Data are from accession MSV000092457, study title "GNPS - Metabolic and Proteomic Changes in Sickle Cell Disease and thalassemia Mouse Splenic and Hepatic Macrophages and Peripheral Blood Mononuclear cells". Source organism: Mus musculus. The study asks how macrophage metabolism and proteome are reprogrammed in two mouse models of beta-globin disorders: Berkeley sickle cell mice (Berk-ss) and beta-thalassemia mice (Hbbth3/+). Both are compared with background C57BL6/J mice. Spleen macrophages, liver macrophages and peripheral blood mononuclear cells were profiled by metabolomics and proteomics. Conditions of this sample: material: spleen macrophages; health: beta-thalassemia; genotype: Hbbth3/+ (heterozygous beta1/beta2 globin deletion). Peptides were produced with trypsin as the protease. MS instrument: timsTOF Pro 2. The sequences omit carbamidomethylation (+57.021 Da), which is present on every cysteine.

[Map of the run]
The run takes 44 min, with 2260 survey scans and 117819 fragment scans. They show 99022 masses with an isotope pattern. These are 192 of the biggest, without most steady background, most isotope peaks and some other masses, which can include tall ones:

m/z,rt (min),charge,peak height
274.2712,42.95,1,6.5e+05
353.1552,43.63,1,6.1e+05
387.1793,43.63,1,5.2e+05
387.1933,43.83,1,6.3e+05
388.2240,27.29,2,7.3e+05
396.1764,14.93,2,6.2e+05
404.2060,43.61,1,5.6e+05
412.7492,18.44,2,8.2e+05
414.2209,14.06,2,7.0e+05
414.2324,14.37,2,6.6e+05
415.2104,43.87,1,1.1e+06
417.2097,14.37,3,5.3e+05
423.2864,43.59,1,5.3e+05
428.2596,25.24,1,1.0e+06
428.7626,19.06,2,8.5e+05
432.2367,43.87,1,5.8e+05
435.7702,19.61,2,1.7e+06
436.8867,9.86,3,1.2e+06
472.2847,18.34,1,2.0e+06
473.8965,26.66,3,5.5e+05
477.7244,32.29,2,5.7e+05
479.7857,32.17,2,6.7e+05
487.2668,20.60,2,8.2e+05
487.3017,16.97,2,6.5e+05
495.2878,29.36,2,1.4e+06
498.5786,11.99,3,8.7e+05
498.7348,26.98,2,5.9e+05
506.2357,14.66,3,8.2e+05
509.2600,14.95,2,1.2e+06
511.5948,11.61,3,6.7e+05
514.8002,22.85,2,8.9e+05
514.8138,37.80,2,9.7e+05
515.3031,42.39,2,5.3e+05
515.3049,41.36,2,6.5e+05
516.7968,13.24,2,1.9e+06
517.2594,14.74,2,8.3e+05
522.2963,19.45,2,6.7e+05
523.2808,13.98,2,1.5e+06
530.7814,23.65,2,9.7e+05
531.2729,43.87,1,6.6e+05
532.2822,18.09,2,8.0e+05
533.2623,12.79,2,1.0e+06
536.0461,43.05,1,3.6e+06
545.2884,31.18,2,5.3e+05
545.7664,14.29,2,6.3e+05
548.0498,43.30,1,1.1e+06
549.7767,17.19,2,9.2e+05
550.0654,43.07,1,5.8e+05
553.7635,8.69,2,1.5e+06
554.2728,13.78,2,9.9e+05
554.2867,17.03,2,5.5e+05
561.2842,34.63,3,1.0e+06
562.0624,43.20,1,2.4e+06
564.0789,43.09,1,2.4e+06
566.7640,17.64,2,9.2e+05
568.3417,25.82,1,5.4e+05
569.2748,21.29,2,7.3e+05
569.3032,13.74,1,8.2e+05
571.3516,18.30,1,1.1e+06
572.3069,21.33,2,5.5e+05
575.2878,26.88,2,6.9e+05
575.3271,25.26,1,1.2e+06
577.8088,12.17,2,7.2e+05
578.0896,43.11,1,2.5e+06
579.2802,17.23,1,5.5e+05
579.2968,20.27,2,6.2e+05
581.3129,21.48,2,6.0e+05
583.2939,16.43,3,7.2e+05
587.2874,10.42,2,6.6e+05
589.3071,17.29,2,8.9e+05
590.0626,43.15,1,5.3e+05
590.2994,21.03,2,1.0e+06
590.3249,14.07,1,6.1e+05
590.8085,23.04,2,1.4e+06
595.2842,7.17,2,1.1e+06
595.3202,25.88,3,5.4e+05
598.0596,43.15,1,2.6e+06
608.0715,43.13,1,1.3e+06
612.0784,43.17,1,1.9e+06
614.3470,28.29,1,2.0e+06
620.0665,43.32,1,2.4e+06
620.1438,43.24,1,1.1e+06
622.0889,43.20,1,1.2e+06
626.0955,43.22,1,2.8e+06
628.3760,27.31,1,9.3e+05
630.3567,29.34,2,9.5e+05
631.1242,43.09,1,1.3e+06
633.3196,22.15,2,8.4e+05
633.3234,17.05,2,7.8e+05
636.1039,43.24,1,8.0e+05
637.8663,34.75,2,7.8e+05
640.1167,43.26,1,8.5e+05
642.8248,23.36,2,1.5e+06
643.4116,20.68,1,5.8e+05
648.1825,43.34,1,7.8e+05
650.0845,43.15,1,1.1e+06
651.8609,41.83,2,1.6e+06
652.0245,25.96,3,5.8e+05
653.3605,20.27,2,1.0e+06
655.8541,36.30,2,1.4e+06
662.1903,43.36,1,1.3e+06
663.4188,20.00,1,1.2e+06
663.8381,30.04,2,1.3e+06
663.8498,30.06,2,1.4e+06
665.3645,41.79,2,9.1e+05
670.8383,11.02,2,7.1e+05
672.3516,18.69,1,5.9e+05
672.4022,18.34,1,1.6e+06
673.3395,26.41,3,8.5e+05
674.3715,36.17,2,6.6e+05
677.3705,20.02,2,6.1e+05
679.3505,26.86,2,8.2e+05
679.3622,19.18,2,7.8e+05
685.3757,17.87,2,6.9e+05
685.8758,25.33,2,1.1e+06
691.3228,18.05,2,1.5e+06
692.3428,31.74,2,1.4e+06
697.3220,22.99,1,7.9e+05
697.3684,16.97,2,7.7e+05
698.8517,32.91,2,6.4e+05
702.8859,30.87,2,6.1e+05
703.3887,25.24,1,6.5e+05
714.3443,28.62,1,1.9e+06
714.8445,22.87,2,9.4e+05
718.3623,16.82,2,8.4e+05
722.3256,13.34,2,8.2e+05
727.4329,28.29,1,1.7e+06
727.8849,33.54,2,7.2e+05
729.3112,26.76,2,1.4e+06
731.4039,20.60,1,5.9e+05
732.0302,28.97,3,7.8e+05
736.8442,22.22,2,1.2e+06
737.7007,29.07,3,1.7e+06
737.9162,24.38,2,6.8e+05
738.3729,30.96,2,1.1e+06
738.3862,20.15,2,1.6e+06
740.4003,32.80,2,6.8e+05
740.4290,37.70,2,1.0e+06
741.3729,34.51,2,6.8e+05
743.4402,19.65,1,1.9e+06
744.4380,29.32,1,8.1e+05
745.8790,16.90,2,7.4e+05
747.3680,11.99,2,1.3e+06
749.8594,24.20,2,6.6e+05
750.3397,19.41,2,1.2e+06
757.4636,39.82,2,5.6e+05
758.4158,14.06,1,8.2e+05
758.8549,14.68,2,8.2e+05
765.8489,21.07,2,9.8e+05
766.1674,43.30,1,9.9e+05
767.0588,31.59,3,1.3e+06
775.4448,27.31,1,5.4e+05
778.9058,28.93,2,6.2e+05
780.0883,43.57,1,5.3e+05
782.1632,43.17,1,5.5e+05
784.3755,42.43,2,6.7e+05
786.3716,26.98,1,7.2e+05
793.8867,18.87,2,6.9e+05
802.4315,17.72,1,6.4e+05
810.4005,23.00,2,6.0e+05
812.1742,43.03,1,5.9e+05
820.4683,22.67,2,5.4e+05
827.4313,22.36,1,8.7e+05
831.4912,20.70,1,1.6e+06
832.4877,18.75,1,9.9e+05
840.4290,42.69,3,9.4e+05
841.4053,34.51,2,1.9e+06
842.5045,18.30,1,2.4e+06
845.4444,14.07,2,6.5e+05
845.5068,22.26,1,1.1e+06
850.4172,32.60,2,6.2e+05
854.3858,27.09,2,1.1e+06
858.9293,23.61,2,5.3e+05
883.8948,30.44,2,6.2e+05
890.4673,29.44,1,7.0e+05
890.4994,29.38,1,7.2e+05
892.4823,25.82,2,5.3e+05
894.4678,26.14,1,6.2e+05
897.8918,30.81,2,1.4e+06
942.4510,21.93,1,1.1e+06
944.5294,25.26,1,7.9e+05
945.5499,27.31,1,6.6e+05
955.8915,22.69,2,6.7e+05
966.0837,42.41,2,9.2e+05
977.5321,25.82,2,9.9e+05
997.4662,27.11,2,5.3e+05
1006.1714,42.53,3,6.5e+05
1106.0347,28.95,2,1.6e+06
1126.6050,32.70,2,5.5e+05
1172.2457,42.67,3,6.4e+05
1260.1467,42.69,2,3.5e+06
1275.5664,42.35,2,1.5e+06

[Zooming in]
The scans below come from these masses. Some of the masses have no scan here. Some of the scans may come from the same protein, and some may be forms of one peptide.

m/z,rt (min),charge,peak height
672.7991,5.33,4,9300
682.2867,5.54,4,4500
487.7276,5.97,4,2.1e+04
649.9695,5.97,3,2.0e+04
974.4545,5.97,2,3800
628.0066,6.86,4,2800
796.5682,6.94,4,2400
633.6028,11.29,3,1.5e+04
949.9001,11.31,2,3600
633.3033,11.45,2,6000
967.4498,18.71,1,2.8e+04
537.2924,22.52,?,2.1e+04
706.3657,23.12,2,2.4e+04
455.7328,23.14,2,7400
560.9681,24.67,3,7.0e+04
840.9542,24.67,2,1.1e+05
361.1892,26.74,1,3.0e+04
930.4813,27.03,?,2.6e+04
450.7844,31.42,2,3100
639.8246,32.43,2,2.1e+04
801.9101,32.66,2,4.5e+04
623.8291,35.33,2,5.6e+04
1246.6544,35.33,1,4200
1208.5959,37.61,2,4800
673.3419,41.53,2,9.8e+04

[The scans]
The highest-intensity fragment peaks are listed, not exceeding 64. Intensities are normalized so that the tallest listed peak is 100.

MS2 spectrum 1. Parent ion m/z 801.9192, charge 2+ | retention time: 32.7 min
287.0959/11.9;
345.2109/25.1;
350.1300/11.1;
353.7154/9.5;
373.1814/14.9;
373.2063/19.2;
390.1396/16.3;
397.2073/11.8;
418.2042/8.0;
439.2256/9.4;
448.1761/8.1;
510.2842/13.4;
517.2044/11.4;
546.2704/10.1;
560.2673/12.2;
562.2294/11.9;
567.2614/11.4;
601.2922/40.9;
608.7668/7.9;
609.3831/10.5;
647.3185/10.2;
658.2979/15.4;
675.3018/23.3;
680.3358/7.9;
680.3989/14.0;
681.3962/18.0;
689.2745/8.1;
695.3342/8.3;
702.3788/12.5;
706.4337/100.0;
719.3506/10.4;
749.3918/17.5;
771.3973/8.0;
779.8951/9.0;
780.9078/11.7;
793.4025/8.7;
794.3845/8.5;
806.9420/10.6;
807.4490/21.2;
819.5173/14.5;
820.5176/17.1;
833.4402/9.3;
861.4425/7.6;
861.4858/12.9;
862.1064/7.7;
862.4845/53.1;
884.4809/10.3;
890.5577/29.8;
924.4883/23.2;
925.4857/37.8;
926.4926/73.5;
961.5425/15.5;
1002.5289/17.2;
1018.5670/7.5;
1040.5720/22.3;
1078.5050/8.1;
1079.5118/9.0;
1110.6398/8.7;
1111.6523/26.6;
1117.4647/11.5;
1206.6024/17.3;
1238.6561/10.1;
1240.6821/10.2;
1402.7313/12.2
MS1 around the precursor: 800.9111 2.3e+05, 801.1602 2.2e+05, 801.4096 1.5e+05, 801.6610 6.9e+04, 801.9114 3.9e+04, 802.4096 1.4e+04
Fragment ions:
b5: 601.2922
b10: 1040.5720
y10: 1002.5289
b3: 373.1814
y7: 719.3506
b8: 884.4809
p-17^2: 793.4025
b7: 771.3973
Interpretation: TRDLDAVLGVMEGAR
Confidence: fairly confident
Likely interfering peptide: TTGIVM(ox)DSGDGVTHTVPIYEGYALPHAILR, charge 4, m/z 800.65; its peaks: b4 373.2063, y5 609.3831, y6 706.4337, y7 819.5173, y8 890.5577, y10 1110.6398

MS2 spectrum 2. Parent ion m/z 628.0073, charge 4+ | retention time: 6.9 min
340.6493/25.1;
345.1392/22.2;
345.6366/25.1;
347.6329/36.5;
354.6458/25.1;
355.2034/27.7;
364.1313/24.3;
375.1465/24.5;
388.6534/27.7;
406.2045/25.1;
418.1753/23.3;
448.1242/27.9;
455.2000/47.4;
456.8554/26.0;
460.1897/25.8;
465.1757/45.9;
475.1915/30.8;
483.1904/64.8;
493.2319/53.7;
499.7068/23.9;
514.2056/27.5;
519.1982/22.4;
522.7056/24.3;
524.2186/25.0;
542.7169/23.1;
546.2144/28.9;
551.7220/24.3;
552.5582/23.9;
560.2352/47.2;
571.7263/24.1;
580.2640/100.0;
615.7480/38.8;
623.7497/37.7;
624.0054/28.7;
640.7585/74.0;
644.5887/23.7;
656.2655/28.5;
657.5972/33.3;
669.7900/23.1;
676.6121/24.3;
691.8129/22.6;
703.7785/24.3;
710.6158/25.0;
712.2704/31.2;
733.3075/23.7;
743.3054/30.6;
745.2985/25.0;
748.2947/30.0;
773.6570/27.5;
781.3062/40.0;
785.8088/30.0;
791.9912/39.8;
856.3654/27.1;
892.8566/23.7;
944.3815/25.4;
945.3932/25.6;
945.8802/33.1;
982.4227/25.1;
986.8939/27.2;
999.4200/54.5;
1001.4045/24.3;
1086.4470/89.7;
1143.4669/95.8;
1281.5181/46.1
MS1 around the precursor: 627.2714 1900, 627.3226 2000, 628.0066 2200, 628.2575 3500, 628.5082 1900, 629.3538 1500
Fragment ions:
y6: 580.2640
y12: 1143.4669
y11: 1086.4470
y13^2: 640.7585
b6: 483.1904
y10: 999.4200
y5: 493.2319
a6: 455.2000
b6-18: 465.1757
y7-17: 781.3062
p-17^4: 623.7497
b15^3: 475.1915
y23^3: 743.3054
p-17^4+i: 624.0054
b9-18^2: 388.6534
y19^2: 945.3932
y4: 406.2045
b11^2: 522.7056
b15-17^2: 703.7785
y15^2: 733.3075
y18-18^2: 892.8566
b8-18^2: 345.1392
Interpretation: HGSGSGHSSSYGQHGSGSGW(diox)SSSSGR
Confidence: tentative

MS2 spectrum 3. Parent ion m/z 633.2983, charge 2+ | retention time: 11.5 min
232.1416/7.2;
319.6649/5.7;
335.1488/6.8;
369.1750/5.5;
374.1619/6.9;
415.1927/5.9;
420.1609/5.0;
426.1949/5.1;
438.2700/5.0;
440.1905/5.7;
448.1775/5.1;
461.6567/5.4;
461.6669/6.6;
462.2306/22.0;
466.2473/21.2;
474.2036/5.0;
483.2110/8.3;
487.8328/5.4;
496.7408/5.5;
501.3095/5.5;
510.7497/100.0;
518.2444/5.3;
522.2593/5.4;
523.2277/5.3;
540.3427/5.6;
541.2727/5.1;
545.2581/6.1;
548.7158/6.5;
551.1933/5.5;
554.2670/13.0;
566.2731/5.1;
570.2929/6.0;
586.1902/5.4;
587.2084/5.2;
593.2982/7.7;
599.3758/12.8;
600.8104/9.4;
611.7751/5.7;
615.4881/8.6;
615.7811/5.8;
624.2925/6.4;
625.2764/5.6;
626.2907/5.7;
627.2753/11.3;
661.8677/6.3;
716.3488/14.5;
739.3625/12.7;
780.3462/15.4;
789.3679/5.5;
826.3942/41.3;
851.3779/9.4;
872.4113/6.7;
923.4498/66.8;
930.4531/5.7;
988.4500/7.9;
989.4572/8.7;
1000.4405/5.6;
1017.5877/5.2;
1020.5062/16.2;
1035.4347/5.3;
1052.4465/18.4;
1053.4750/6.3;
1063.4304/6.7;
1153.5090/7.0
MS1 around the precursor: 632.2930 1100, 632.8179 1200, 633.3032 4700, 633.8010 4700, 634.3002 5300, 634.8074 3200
Fragment ions:
y9^2: 510.7497
y8: 923.4498
y7: 826.3942
y8^2: 462.2306
y4: 466.2473
y9: 1020.5062
y10^2: 554.2670
y6: 739.3625
y2: 232.1416
p-18^2: 624.2925
y10-18^2: 545.2581
y5: 626.2907
internal SPPS: 369.1750
Interpretation: SASPPSLCPHGR
Confidence: confident

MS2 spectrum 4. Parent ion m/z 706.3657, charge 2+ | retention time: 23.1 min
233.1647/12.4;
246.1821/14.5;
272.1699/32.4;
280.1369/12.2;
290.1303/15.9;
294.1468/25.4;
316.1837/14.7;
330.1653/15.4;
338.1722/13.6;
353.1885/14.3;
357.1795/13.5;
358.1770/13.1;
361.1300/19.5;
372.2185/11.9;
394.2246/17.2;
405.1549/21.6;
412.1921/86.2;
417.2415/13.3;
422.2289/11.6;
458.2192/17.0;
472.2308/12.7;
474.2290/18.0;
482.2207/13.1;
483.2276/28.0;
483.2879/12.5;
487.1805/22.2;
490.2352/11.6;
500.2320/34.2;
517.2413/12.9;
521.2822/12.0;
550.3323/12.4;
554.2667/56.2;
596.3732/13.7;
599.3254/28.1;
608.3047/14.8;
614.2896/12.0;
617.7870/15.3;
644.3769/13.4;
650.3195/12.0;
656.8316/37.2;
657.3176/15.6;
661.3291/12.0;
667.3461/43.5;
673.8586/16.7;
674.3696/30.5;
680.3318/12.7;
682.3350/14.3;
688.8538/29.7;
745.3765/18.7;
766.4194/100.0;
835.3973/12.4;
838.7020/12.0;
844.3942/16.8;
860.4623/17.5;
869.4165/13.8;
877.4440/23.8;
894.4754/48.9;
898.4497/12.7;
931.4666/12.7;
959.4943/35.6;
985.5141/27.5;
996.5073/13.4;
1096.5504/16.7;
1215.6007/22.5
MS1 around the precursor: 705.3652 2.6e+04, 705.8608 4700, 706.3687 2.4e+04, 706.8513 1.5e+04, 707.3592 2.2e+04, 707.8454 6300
Fragment ions:
y8: 766.4194
y4: 412.1921
y6: 554.2667
y9: 894.4754
y7: 667.3461
b5-18: 500.2320
y5: 483.2276
y9-17: 877.4440
b4: 405.1549
b7: 745.3765
internal TDLQ: 458.2192
b3: 290.1303
internal TDL: 330.1653
internal AAH: 280.1369
y7-17: 650.3195
Interpretation: TSTDLQVLAAHGAQ
Confidence: confident

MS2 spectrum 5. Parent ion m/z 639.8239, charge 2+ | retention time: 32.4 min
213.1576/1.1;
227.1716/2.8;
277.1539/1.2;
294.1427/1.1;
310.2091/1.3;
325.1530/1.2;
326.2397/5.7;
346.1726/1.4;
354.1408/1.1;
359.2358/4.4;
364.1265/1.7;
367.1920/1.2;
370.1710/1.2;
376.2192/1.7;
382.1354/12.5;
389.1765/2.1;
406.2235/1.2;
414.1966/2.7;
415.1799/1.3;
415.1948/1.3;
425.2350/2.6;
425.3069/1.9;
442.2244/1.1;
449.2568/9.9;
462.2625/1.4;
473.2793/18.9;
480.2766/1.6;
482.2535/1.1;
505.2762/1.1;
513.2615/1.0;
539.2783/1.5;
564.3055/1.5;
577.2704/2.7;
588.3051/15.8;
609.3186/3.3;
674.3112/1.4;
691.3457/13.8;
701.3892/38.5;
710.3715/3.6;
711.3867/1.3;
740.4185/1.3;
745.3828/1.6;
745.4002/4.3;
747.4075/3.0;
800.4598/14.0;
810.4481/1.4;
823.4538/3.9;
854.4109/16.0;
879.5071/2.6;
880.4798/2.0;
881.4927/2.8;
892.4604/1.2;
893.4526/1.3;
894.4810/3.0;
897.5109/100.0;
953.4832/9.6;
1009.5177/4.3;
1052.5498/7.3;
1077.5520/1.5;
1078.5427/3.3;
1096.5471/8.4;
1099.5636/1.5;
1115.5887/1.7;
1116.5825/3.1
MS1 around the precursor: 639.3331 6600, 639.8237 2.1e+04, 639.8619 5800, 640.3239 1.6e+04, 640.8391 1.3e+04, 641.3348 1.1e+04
Fragment ions:
y8: 897.5109
y6: 701.3892
y4: 473.2793
y5: 588.3051
y7: 800.4598
b5: 691.3457
b2: 382.1354
y8^2: 449.2568
y3: 359.2358
internal LDNA: 414.1966
y8-18: 879.5071
internal PVLD: 425.2350
y8-17: 880.4798
b2-18: 364.1265
y9: 1115.5887
internal PVLDN: 539.2783
internal PVL: 310.2091
internal W(diox)PV: 415.1948
a2: 354.1408
internal VL: 213.1576
internal VLDN: 442.2244
Interpretation: YW(diox)PVLDNALR
Confidence: fairly confident

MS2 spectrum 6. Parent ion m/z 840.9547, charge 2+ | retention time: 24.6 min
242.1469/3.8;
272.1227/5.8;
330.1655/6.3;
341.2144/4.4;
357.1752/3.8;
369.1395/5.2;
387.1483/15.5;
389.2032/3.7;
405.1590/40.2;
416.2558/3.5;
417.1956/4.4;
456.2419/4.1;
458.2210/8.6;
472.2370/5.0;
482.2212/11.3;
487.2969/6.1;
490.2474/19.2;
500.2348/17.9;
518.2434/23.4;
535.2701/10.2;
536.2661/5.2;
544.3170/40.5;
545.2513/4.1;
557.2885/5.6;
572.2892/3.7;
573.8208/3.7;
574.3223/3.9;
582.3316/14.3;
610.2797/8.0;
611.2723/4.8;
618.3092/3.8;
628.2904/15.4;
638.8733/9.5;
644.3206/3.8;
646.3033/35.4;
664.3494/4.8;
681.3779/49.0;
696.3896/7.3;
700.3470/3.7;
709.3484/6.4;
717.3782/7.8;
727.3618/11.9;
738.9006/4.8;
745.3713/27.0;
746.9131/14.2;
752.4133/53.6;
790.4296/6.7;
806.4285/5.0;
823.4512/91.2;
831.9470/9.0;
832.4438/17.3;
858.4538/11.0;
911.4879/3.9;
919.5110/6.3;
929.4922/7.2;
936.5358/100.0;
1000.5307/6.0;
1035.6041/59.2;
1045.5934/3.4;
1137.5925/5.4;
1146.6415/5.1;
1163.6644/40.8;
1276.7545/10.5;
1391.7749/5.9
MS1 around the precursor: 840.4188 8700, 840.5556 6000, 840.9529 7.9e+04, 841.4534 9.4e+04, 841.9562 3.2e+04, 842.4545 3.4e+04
Relative to scan 4, the neutral mass is about 269.18 Da heavier. Recurring here: scan 4's b4 and b7. Moved by the same mass: that scan's y4 to 681.3779 (y6 here), y5 to 752.4133 (y7 here), y6 to 823.4512 (y8 here), y7 to 936.5358 (y9 here), y8 to 1035.6041 (y10 here).
Fragment ions:
y9: 936.5358
y8: 823.4512
y10: 1035.6041
y7: 752.4133
y6: 681.3779
y11: 1163.6644
y5: 544.3170
b4: 405.1590
b6: 646.3033
b7: 745.3713
b5: 518.2434
a5: 490.2474
b5-18: 500.2348
p-17^2: 832.4438
b4-18: 387.1483
b6-18: 628.2904
y11^2: 582.3316
y14^2: 746.9131
b7-18: 727.3618
b8: 858.4538
y12: 1276.7545
y12^2: 638.8733
p-18^2: 831.9470
internal TDLQ: 458.2210
a7: 717.3782
y13^2: 696.3896
b9: 929.4922
y15^2: 790.4296
y9-17: 919.5110
internal TDL: 330.1655
y4: 487.2969
b10: 1000.5307
y13: 1391.7749
b3-18: 272.1227
b11: 1137.5925
y11-17: 1146.6415
y8-17: 806.4285
y6-17: 664.3494
internal STDL: 417.1956
internal DLQV: 456.2419
b9-18: 911.4879
y11-17^2+i: 574.3223
a6: 618.3092
internal DLQ: 357.1752
y11-17^2: 573.8208
y3: 416.2558
Interpretation: TSTDLQVLAAHGAQIR
Confidence: confident

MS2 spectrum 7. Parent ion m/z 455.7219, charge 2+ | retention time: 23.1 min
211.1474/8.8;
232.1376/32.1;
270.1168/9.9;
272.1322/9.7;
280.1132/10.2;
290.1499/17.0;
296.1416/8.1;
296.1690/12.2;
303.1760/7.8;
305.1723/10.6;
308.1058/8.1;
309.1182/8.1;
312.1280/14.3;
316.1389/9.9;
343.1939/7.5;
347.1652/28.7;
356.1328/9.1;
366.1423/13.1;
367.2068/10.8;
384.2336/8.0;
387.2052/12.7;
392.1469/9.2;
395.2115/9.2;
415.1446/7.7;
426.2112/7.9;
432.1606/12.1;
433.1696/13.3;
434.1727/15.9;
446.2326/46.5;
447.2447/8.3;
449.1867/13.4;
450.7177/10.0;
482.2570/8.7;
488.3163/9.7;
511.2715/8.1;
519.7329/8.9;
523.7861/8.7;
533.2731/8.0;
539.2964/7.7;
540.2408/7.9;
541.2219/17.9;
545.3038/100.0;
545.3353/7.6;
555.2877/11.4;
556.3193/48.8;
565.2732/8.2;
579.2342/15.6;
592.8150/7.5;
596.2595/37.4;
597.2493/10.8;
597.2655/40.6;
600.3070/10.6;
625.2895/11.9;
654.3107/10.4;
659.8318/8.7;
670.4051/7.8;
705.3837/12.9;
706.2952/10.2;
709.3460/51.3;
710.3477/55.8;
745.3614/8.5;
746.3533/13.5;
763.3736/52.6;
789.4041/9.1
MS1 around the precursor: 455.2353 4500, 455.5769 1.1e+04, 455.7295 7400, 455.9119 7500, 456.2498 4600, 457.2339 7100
Fragment ions:
y5: 545.3038
y6: 763.3736
y4: 446.2326
y2: 232.1376
y3: 347.1652
y6-17: 746.3533
b2: 366.1423
y6-18: 745.3614
Interpretation: FW(diox)VVDGR
Confidence: fairly confident

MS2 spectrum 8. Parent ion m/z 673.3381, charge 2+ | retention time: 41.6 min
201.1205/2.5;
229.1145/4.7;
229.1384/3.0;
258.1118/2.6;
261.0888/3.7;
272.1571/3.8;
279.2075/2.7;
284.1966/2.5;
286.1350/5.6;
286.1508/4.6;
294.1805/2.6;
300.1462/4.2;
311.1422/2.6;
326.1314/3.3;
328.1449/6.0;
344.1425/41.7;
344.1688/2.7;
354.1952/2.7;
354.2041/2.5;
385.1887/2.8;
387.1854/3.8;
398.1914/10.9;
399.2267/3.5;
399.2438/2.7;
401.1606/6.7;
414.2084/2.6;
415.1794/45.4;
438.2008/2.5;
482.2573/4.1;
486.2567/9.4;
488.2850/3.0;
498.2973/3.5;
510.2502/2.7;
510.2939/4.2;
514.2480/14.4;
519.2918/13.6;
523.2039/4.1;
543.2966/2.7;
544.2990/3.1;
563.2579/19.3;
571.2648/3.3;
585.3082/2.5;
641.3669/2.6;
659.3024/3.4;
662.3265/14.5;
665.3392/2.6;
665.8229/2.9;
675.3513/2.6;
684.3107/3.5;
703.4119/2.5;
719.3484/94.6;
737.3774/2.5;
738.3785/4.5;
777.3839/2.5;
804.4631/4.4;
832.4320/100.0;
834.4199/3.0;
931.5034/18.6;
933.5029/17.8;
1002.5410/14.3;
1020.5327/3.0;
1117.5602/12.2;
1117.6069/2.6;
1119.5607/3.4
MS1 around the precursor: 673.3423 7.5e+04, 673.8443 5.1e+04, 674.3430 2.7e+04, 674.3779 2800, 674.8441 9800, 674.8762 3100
Relative to scan 1, the neutral mass is about 257.16 Da lighter. The peaks in common include scan 1's y7 and y10. Shifted by that mass: that scan's b7 to 514.2480 (b5 here).
Fragment ions:
y8: 832.4320
y7: 719.3484
b4: 415.1794
b3: 344.1425
y5: 563.2579
y9: 931.5034
y6: 662.3265
b5: 514.2480
y10: 1002.5410
y11: 1117.5602
a5: 486.2567
b2: 229.1145
y3-17: 286.1508
a4: 387.1854
internal ME: 261.0888
b3-18: 326.1314
y4-18: 414.2084
internal AVL: 284.1966
a2: 201.1205
Interpretation: DLDAVLGVMEGAR
Confidence: confident

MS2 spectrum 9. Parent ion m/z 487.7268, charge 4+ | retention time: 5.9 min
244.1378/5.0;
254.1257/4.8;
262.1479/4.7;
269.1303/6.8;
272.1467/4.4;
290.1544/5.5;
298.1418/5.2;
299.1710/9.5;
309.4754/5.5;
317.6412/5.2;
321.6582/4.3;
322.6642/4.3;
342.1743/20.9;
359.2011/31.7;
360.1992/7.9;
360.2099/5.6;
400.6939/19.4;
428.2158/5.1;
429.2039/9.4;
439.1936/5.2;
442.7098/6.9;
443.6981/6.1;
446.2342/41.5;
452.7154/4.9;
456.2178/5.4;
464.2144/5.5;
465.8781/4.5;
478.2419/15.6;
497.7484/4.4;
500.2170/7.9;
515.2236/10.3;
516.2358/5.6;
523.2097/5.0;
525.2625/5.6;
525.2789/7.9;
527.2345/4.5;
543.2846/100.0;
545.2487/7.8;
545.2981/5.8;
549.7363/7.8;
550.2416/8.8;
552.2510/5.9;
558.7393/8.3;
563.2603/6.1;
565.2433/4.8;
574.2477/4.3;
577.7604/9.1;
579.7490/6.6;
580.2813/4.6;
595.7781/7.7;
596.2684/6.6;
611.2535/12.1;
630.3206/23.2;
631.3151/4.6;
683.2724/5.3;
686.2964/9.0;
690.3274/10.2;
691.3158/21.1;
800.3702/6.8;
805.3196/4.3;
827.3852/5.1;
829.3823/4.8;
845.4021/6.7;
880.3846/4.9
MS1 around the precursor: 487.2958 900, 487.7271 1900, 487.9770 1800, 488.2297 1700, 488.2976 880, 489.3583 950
Fragment ions:
y5: 543.2846
y4: 446.2342
y3: 359.2011
y6: 630.3206
b7-17: 691.3158
y3-17: 342.1743
b11-17^2: 515.2236
b7-18: 690.3274
y4-17: 429.2039
b12-17^2: 558.7393
y5-18: 525.2789
b13^2: 595.7781
b9-18^2: 442.7098
b8: 845.4021
b6-17: 563.2603
y12^2: 552.2510
b8-18: 827.3852
y2-18: 244.1378
y2: 262.1479
b6: 580.2813
y5^2: 272.1467
Interpretation: QSLGHGQHGSGSGQSPSPSR
Confidence: fairly confident

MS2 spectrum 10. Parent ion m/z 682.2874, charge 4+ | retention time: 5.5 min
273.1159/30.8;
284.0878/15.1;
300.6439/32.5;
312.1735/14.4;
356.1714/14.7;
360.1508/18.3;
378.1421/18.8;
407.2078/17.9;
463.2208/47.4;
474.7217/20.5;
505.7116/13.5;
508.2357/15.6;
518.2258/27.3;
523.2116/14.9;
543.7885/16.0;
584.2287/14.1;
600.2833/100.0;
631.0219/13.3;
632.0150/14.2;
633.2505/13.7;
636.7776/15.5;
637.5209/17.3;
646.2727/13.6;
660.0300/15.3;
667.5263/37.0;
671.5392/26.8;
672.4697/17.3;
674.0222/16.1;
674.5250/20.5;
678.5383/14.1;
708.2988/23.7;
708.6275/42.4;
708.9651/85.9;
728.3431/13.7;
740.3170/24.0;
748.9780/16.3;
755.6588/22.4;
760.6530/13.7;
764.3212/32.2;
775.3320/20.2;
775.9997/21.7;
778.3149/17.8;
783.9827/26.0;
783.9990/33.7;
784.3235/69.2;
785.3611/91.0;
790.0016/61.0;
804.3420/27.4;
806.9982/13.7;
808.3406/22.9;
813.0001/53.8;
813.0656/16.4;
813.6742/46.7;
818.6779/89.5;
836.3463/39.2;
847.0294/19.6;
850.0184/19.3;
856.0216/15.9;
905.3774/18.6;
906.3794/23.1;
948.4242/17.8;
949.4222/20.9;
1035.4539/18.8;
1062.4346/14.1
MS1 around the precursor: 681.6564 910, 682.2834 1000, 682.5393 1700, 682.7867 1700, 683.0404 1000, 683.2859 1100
Fragment ions:
y6: 600.2833
y8: 785.3611
y25^3: 818.6779
y22^3+i: 708.9651
y5: 463.2208
y22^3: 708.6275
y18^2: 836.3463
y6^2: 300.6439
y16^2: 764.3212
b3: 273.1159
y10^2: 518.2258
y9+i: 949.4222
y9^2: 474.7217
y10: 1035.4539
b4: 360.1508
y9: 948.4242
y22^2: 1062.4346
y7: 728.3431
y23^3: 760.6530
y26^4: 646.2727
Interpretation: SGQSSRGEQ(deam)HGSSSGSSSSYGQHGSGSR
Confidence: tentative
Alternative assignments: SGQSSRGEQHGSSSGSSSSYGQHGSGSR as its M+1 isotope [doubtful]; SGQ(deam)SSRGEQHGSSSGSSSSYGQHGSGSR [doubtful]

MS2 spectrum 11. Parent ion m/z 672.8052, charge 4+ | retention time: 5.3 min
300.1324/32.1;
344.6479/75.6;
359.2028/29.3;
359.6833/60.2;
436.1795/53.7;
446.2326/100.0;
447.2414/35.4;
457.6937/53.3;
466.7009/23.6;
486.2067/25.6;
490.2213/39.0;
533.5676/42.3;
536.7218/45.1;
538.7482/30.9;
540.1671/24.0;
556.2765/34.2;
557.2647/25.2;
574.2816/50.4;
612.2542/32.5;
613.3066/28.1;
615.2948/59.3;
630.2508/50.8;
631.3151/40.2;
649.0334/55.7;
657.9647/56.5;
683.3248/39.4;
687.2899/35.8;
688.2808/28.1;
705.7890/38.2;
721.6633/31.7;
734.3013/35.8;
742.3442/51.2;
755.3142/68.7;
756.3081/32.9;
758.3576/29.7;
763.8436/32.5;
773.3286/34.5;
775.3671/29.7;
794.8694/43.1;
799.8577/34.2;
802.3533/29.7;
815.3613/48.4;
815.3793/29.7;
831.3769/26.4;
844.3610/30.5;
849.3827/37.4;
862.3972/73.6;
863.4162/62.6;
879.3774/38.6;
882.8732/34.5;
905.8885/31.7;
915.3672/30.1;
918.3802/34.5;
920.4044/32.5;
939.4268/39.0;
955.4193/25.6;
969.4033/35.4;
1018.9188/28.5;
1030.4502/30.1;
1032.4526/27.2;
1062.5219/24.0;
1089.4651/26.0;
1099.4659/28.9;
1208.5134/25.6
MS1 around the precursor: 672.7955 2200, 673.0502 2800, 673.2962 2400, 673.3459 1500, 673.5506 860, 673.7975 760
Fragment ions:
y4: 446.2326
y9: 862.3972
y7^2: 359.6833
b6: 630.2508
y6: 631.3151
b7: 687.2899
y5-18: 556.2765
b8-18: 756.3081
b6-18: 612.2542
y11-17: 1030.4502
y8: 775.3671
y3: 359.2028
y6-18: 613.3066
b4: 486.2067
y5-17: 557.2647
Interpretation: YGQHGSGSRQSSGHGRQGSGSGQSPSR as its M+2 isotope
Confidence: doubtful
Alternative assignments: YGQHGSGSRQSSGHGRQ(deam)GSGSGQSPSR as its M+1 isotope [doubtful]; YGQHGSGSRQ(deam)SSGHGRQGSGSGQSPSR as its M+1 isotope [doubtful]

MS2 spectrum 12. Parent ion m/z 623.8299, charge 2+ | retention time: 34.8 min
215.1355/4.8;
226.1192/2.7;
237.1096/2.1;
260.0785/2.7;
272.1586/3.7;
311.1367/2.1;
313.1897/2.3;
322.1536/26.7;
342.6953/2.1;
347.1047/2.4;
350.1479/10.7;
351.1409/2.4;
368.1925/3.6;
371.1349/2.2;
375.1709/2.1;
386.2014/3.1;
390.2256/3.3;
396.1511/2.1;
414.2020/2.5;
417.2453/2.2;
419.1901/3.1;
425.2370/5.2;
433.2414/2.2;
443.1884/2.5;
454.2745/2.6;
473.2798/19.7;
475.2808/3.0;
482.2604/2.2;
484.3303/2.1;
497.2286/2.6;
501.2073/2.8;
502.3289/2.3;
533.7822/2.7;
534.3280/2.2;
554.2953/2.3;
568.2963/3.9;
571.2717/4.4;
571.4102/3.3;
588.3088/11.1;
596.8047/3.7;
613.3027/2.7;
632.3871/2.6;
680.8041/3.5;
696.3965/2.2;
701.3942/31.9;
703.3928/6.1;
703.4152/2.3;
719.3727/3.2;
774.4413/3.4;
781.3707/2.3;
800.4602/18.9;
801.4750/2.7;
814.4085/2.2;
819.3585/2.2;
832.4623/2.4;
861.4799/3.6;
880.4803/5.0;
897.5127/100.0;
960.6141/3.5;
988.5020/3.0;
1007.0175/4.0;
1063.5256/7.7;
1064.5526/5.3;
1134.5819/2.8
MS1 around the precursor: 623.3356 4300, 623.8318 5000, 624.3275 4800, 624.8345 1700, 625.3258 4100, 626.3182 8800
Relative to scan 5, the neutral mass is about 31.99 Da lighter. Recurring here: that scan's y4, y5, y6, y7 and y8. Shifted by that mass: that scan's b2 to 350.1479.
Fragment ions:
y8: 897.5127
y6: 701.3942
a2: 322.1536
y4: 473.2798
y7: 800.4602
y5: 588.3088
b2: 350.1479
internal PVLD: 425.2370
y8-17: 880.4803
y9-17^2: 533.7822
Interpretation: YWPVLDNALR
Confidence: confident

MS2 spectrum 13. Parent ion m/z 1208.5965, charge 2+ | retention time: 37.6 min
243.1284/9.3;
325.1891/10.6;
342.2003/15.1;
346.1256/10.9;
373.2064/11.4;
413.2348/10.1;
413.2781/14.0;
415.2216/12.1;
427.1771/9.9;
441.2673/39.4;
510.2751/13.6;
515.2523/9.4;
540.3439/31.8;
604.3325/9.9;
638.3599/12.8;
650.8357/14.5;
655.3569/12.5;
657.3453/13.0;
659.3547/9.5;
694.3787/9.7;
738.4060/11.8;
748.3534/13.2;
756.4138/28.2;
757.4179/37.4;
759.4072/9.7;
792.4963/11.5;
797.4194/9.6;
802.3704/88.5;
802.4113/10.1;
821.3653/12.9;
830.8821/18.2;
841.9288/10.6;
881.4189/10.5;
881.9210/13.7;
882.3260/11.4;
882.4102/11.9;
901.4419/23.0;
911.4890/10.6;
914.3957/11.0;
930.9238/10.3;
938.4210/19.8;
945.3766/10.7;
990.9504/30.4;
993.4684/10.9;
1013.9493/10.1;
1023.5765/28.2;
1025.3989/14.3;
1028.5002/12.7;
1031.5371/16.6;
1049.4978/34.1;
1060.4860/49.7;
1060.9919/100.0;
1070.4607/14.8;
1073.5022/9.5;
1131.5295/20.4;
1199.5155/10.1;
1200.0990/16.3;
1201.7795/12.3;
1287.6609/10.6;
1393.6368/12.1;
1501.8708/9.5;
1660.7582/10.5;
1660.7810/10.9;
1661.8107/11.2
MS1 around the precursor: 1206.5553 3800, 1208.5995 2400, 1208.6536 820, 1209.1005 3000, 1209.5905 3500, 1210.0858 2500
Fragment ions:
y7: 802.3704
b4: 441.2673
b5: 540.3439
b7: 756.4138
b10: 1023.5765
y8: 901.4419
y10: 1131.5295
y15^2: 830.8821
p-17^2: 1200.0990
b3: 342.2003
a4: 413.2781
y16^2+i: 881.9210
b6: 655.3569
internal VVDT: 415.2216
y12: 1393.6368
b7-18: 738.4060
internal DTE: 346.1256
y15: 1660.7810
y16^2: 881.4189
Interpretation: ELVVVDTPGIFDTEVPDADTQR
Confidence: fairly confident

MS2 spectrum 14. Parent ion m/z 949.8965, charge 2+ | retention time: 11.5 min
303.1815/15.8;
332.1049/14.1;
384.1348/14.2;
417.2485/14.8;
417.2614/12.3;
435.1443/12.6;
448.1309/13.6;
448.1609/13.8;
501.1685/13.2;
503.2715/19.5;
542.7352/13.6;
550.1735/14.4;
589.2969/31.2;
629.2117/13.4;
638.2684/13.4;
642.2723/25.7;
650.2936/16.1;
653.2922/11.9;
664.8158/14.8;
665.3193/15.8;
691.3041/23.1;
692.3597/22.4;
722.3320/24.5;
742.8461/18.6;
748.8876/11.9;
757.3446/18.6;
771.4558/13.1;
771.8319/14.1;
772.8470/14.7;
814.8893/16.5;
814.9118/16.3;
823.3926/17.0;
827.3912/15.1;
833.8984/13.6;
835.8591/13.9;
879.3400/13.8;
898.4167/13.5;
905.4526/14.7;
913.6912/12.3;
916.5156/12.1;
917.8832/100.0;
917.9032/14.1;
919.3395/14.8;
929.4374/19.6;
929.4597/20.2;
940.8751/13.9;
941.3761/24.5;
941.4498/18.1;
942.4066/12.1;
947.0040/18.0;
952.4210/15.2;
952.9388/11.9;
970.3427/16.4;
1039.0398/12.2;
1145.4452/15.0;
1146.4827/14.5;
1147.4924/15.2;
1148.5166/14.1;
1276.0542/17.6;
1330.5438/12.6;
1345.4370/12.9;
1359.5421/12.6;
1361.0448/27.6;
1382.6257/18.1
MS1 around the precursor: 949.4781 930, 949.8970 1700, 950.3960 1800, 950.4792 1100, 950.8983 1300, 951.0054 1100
Fragment ions:
p-64^2: 917.8832
y6: 589.2969
y13^2: 642.2723
p-17^2: 941.3761
y10: 929.4374
y8-18: 757.3446
b8: 970.3427
y3: 303.1815
y12+i: 1147.4924
y12: 1146.4827
b3-64: 384.1348
p-18^2: 940.8751
b3: 448.1309
b4-18: 501.1685
Interpretation: (ac)-M(ox)EEAPHGCPGADSAQAGR
Confidence: fairly confident

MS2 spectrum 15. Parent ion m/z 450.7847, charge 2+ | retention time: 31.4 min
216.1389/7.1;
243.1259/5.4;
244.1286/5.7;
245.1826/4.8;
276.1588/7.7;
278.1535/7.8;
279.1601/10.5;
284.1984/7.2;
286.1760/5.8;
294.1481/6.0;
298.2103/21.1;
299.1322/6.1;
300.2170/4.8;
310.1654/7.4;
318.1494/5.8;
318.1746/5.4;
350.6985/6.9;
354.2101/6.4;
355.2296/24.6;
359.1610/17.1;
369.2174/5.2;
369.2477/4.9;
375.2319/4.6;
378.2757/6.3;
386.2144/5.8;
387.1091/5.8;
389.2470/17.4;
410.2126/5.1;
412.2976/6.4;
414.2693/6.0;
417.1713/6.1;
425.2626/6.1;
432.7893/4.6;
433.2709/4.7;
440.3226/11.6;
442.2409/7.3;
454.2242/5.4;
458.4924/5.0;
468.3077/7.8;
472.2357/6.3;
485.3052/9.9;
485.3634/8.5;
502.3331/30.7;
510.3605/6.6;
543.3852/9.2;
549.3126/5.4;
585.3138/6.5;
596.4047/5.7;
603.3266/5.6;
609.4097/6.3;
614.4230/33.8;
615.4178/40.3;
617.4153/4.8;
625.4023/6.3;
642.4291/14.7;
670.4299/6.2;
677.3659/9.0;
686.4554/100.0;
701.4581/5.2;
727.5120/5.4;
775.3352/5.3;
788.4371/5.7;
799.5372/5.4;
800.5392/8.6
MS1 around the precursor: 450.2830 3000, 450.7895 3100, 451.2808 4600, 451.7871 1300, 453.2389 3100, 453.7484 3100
Fragment ions: none made
Interpretation: unassigned

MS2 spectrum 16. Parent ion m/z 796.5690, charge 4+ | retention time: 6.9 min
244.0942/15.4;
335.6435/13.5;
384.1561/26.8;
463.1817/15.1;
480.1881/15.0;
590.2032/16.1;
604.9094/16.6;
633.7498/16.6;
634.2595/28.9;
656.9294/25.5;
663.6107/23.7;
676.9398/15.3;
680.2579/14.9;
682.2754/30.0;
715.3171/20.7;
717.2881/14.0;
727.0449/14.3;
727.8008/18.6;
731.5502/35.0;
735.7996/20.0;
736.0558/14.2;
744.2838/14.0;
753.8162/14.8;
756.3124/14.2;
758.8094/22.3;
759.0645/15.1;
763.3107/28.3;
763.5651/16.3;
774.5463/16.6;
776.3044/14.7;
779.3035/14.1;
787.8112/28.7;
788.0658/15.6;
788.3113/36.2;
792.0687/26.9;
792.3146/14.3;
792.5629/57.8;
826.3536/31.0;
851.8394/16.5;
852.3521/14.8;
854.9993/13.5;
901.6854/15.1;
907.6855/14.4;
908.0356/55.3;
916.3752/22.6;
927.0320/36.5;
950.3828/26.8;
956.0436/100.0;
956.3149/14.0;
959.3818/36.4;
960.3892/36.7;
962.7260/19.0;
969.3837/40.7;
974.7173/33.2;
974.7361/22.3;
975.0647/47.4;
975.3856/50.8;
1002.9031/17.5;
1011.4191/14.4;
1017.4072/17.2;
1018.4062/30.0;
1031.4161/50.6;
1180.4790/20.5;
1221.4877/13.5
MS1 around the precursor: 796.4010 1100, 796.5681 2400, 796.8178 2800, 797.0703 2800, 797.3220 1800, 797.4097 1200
Fragment ions:
b23^2: 1031.4161
y10+i: 960.3892
y10: 959.3818
b32^3: 974.7173
b11-17: 1018.4062
p-18^4: 792.0687
b9-18^2: 384.1561
b21-18^2: 950.3828
b22^2: 1002.9031
b33^3: 1017.4072
y13^2: 633.7498
b19^2: 851.8394
y7-17: 590.2032
y2-18: 244.0942
y5: 463.1817
y10^2: 480.1881
b29^3: 907.6855
p-17^4: 792.3146
y8: 744.2838
Interpretation: HGSGSGQSSSYGQHGSGSGQSSGYSQHGSGSGQD
Confidence: fairly confident

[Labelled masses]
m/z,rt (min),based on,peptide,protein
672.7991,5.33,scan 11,YGQHGSGSRQSSGHGRQGSGSGQSPSR as its M+2 isotope (uncertain),"HRNR of Homo sapiens, a contaminant"
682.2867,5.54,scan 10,SGQSSRGEQ(deam)HGSSSGSSSSYGQHGSGSR (only a guess),"HRNR of Homo sapiens, a contaminant, if the peptide is right"
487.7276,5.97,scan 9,QSLGHGQHGSGSGQSPSPSR,"HRNR of Homo sapiens, a contaminant"
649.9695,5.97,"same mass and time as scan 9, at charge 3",QSLGHGQHGSGSGQSPSPSR,"HRNR of Homo sapiens, a contaminant"
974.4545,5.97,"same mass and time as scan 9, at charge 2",QSLGHGQHGSGSGQSPSPSR,"HRNR of Homo sapiens, a contaminant"
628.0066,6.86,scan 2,HGSGSGHSSSYGQHGSGSGW(diox)SSSSGR (only a guess),"HRNR of Homo sapiens, a contaminant, if the peptide is right"
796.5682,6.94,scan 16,HGSGSGQSSSYGQHGSGSGQSSGYSQHGSGSGQD,"HRNR of Homo sapiens, a contaminant"
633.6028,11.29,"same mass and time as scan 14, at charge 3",(ac)-M(ox)EEAPHGCPGADSAQAGR,Nubp1
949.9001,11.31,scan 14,(ac)-M(ox)EEAPHGCPGADSAQAGR,Nubp1
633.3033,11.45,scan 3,SASPPSLCPHGR,Pld4
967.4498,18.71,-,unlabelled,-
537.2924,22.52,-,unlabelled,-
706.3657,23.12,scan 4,TSTDLQVLAAHGAQ,Pld4
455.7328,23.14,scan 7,FW(diox)VVDGR,Pld4
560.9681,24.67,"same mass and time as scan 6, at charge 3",TSTDLQVLAAHGAQIR,Pld4
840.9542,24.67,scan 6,TSTDLQVLAAHGAQIR,Pld4
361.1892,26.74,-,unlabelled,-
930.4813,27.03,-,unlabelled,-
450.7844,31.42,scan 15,unlabelled,-
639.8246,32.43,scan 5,YW(diox)PVLDNALR,Pld4
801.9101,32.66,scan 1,TRDLDAVLGVMEGAR,Pld4
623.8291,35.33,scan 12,YWPVLDNALR,Pld4
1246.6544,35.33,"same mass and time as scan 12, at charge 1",YWPVLDNALR,Pld4
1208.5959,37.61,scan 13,ELVVVDTPGIFDTEVPDADTQR,Gimap4
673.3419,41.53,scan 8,DLDAVLGVMEGAR,Pld4

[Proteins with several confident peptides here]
- Scans 1, 3, 4, 5, 6, 7, 8 and 12: 7 peptides of 5'-3' exonuclease PLD4 (Pld4, Q8BG07). These scans cover residues 184-199, 215-221, 304-330 and 352-361 of its 503 residues.
- Scans 9, 11 and 16: 3 peptides of Hornerin (HRNR, Q86YZ3, Homo sapiens), a common contaminant. These scans cover residues 992-1011, 1689-1715 and 2775-2808 of its 2850 residues. Scans 2 and 10 may belong here too.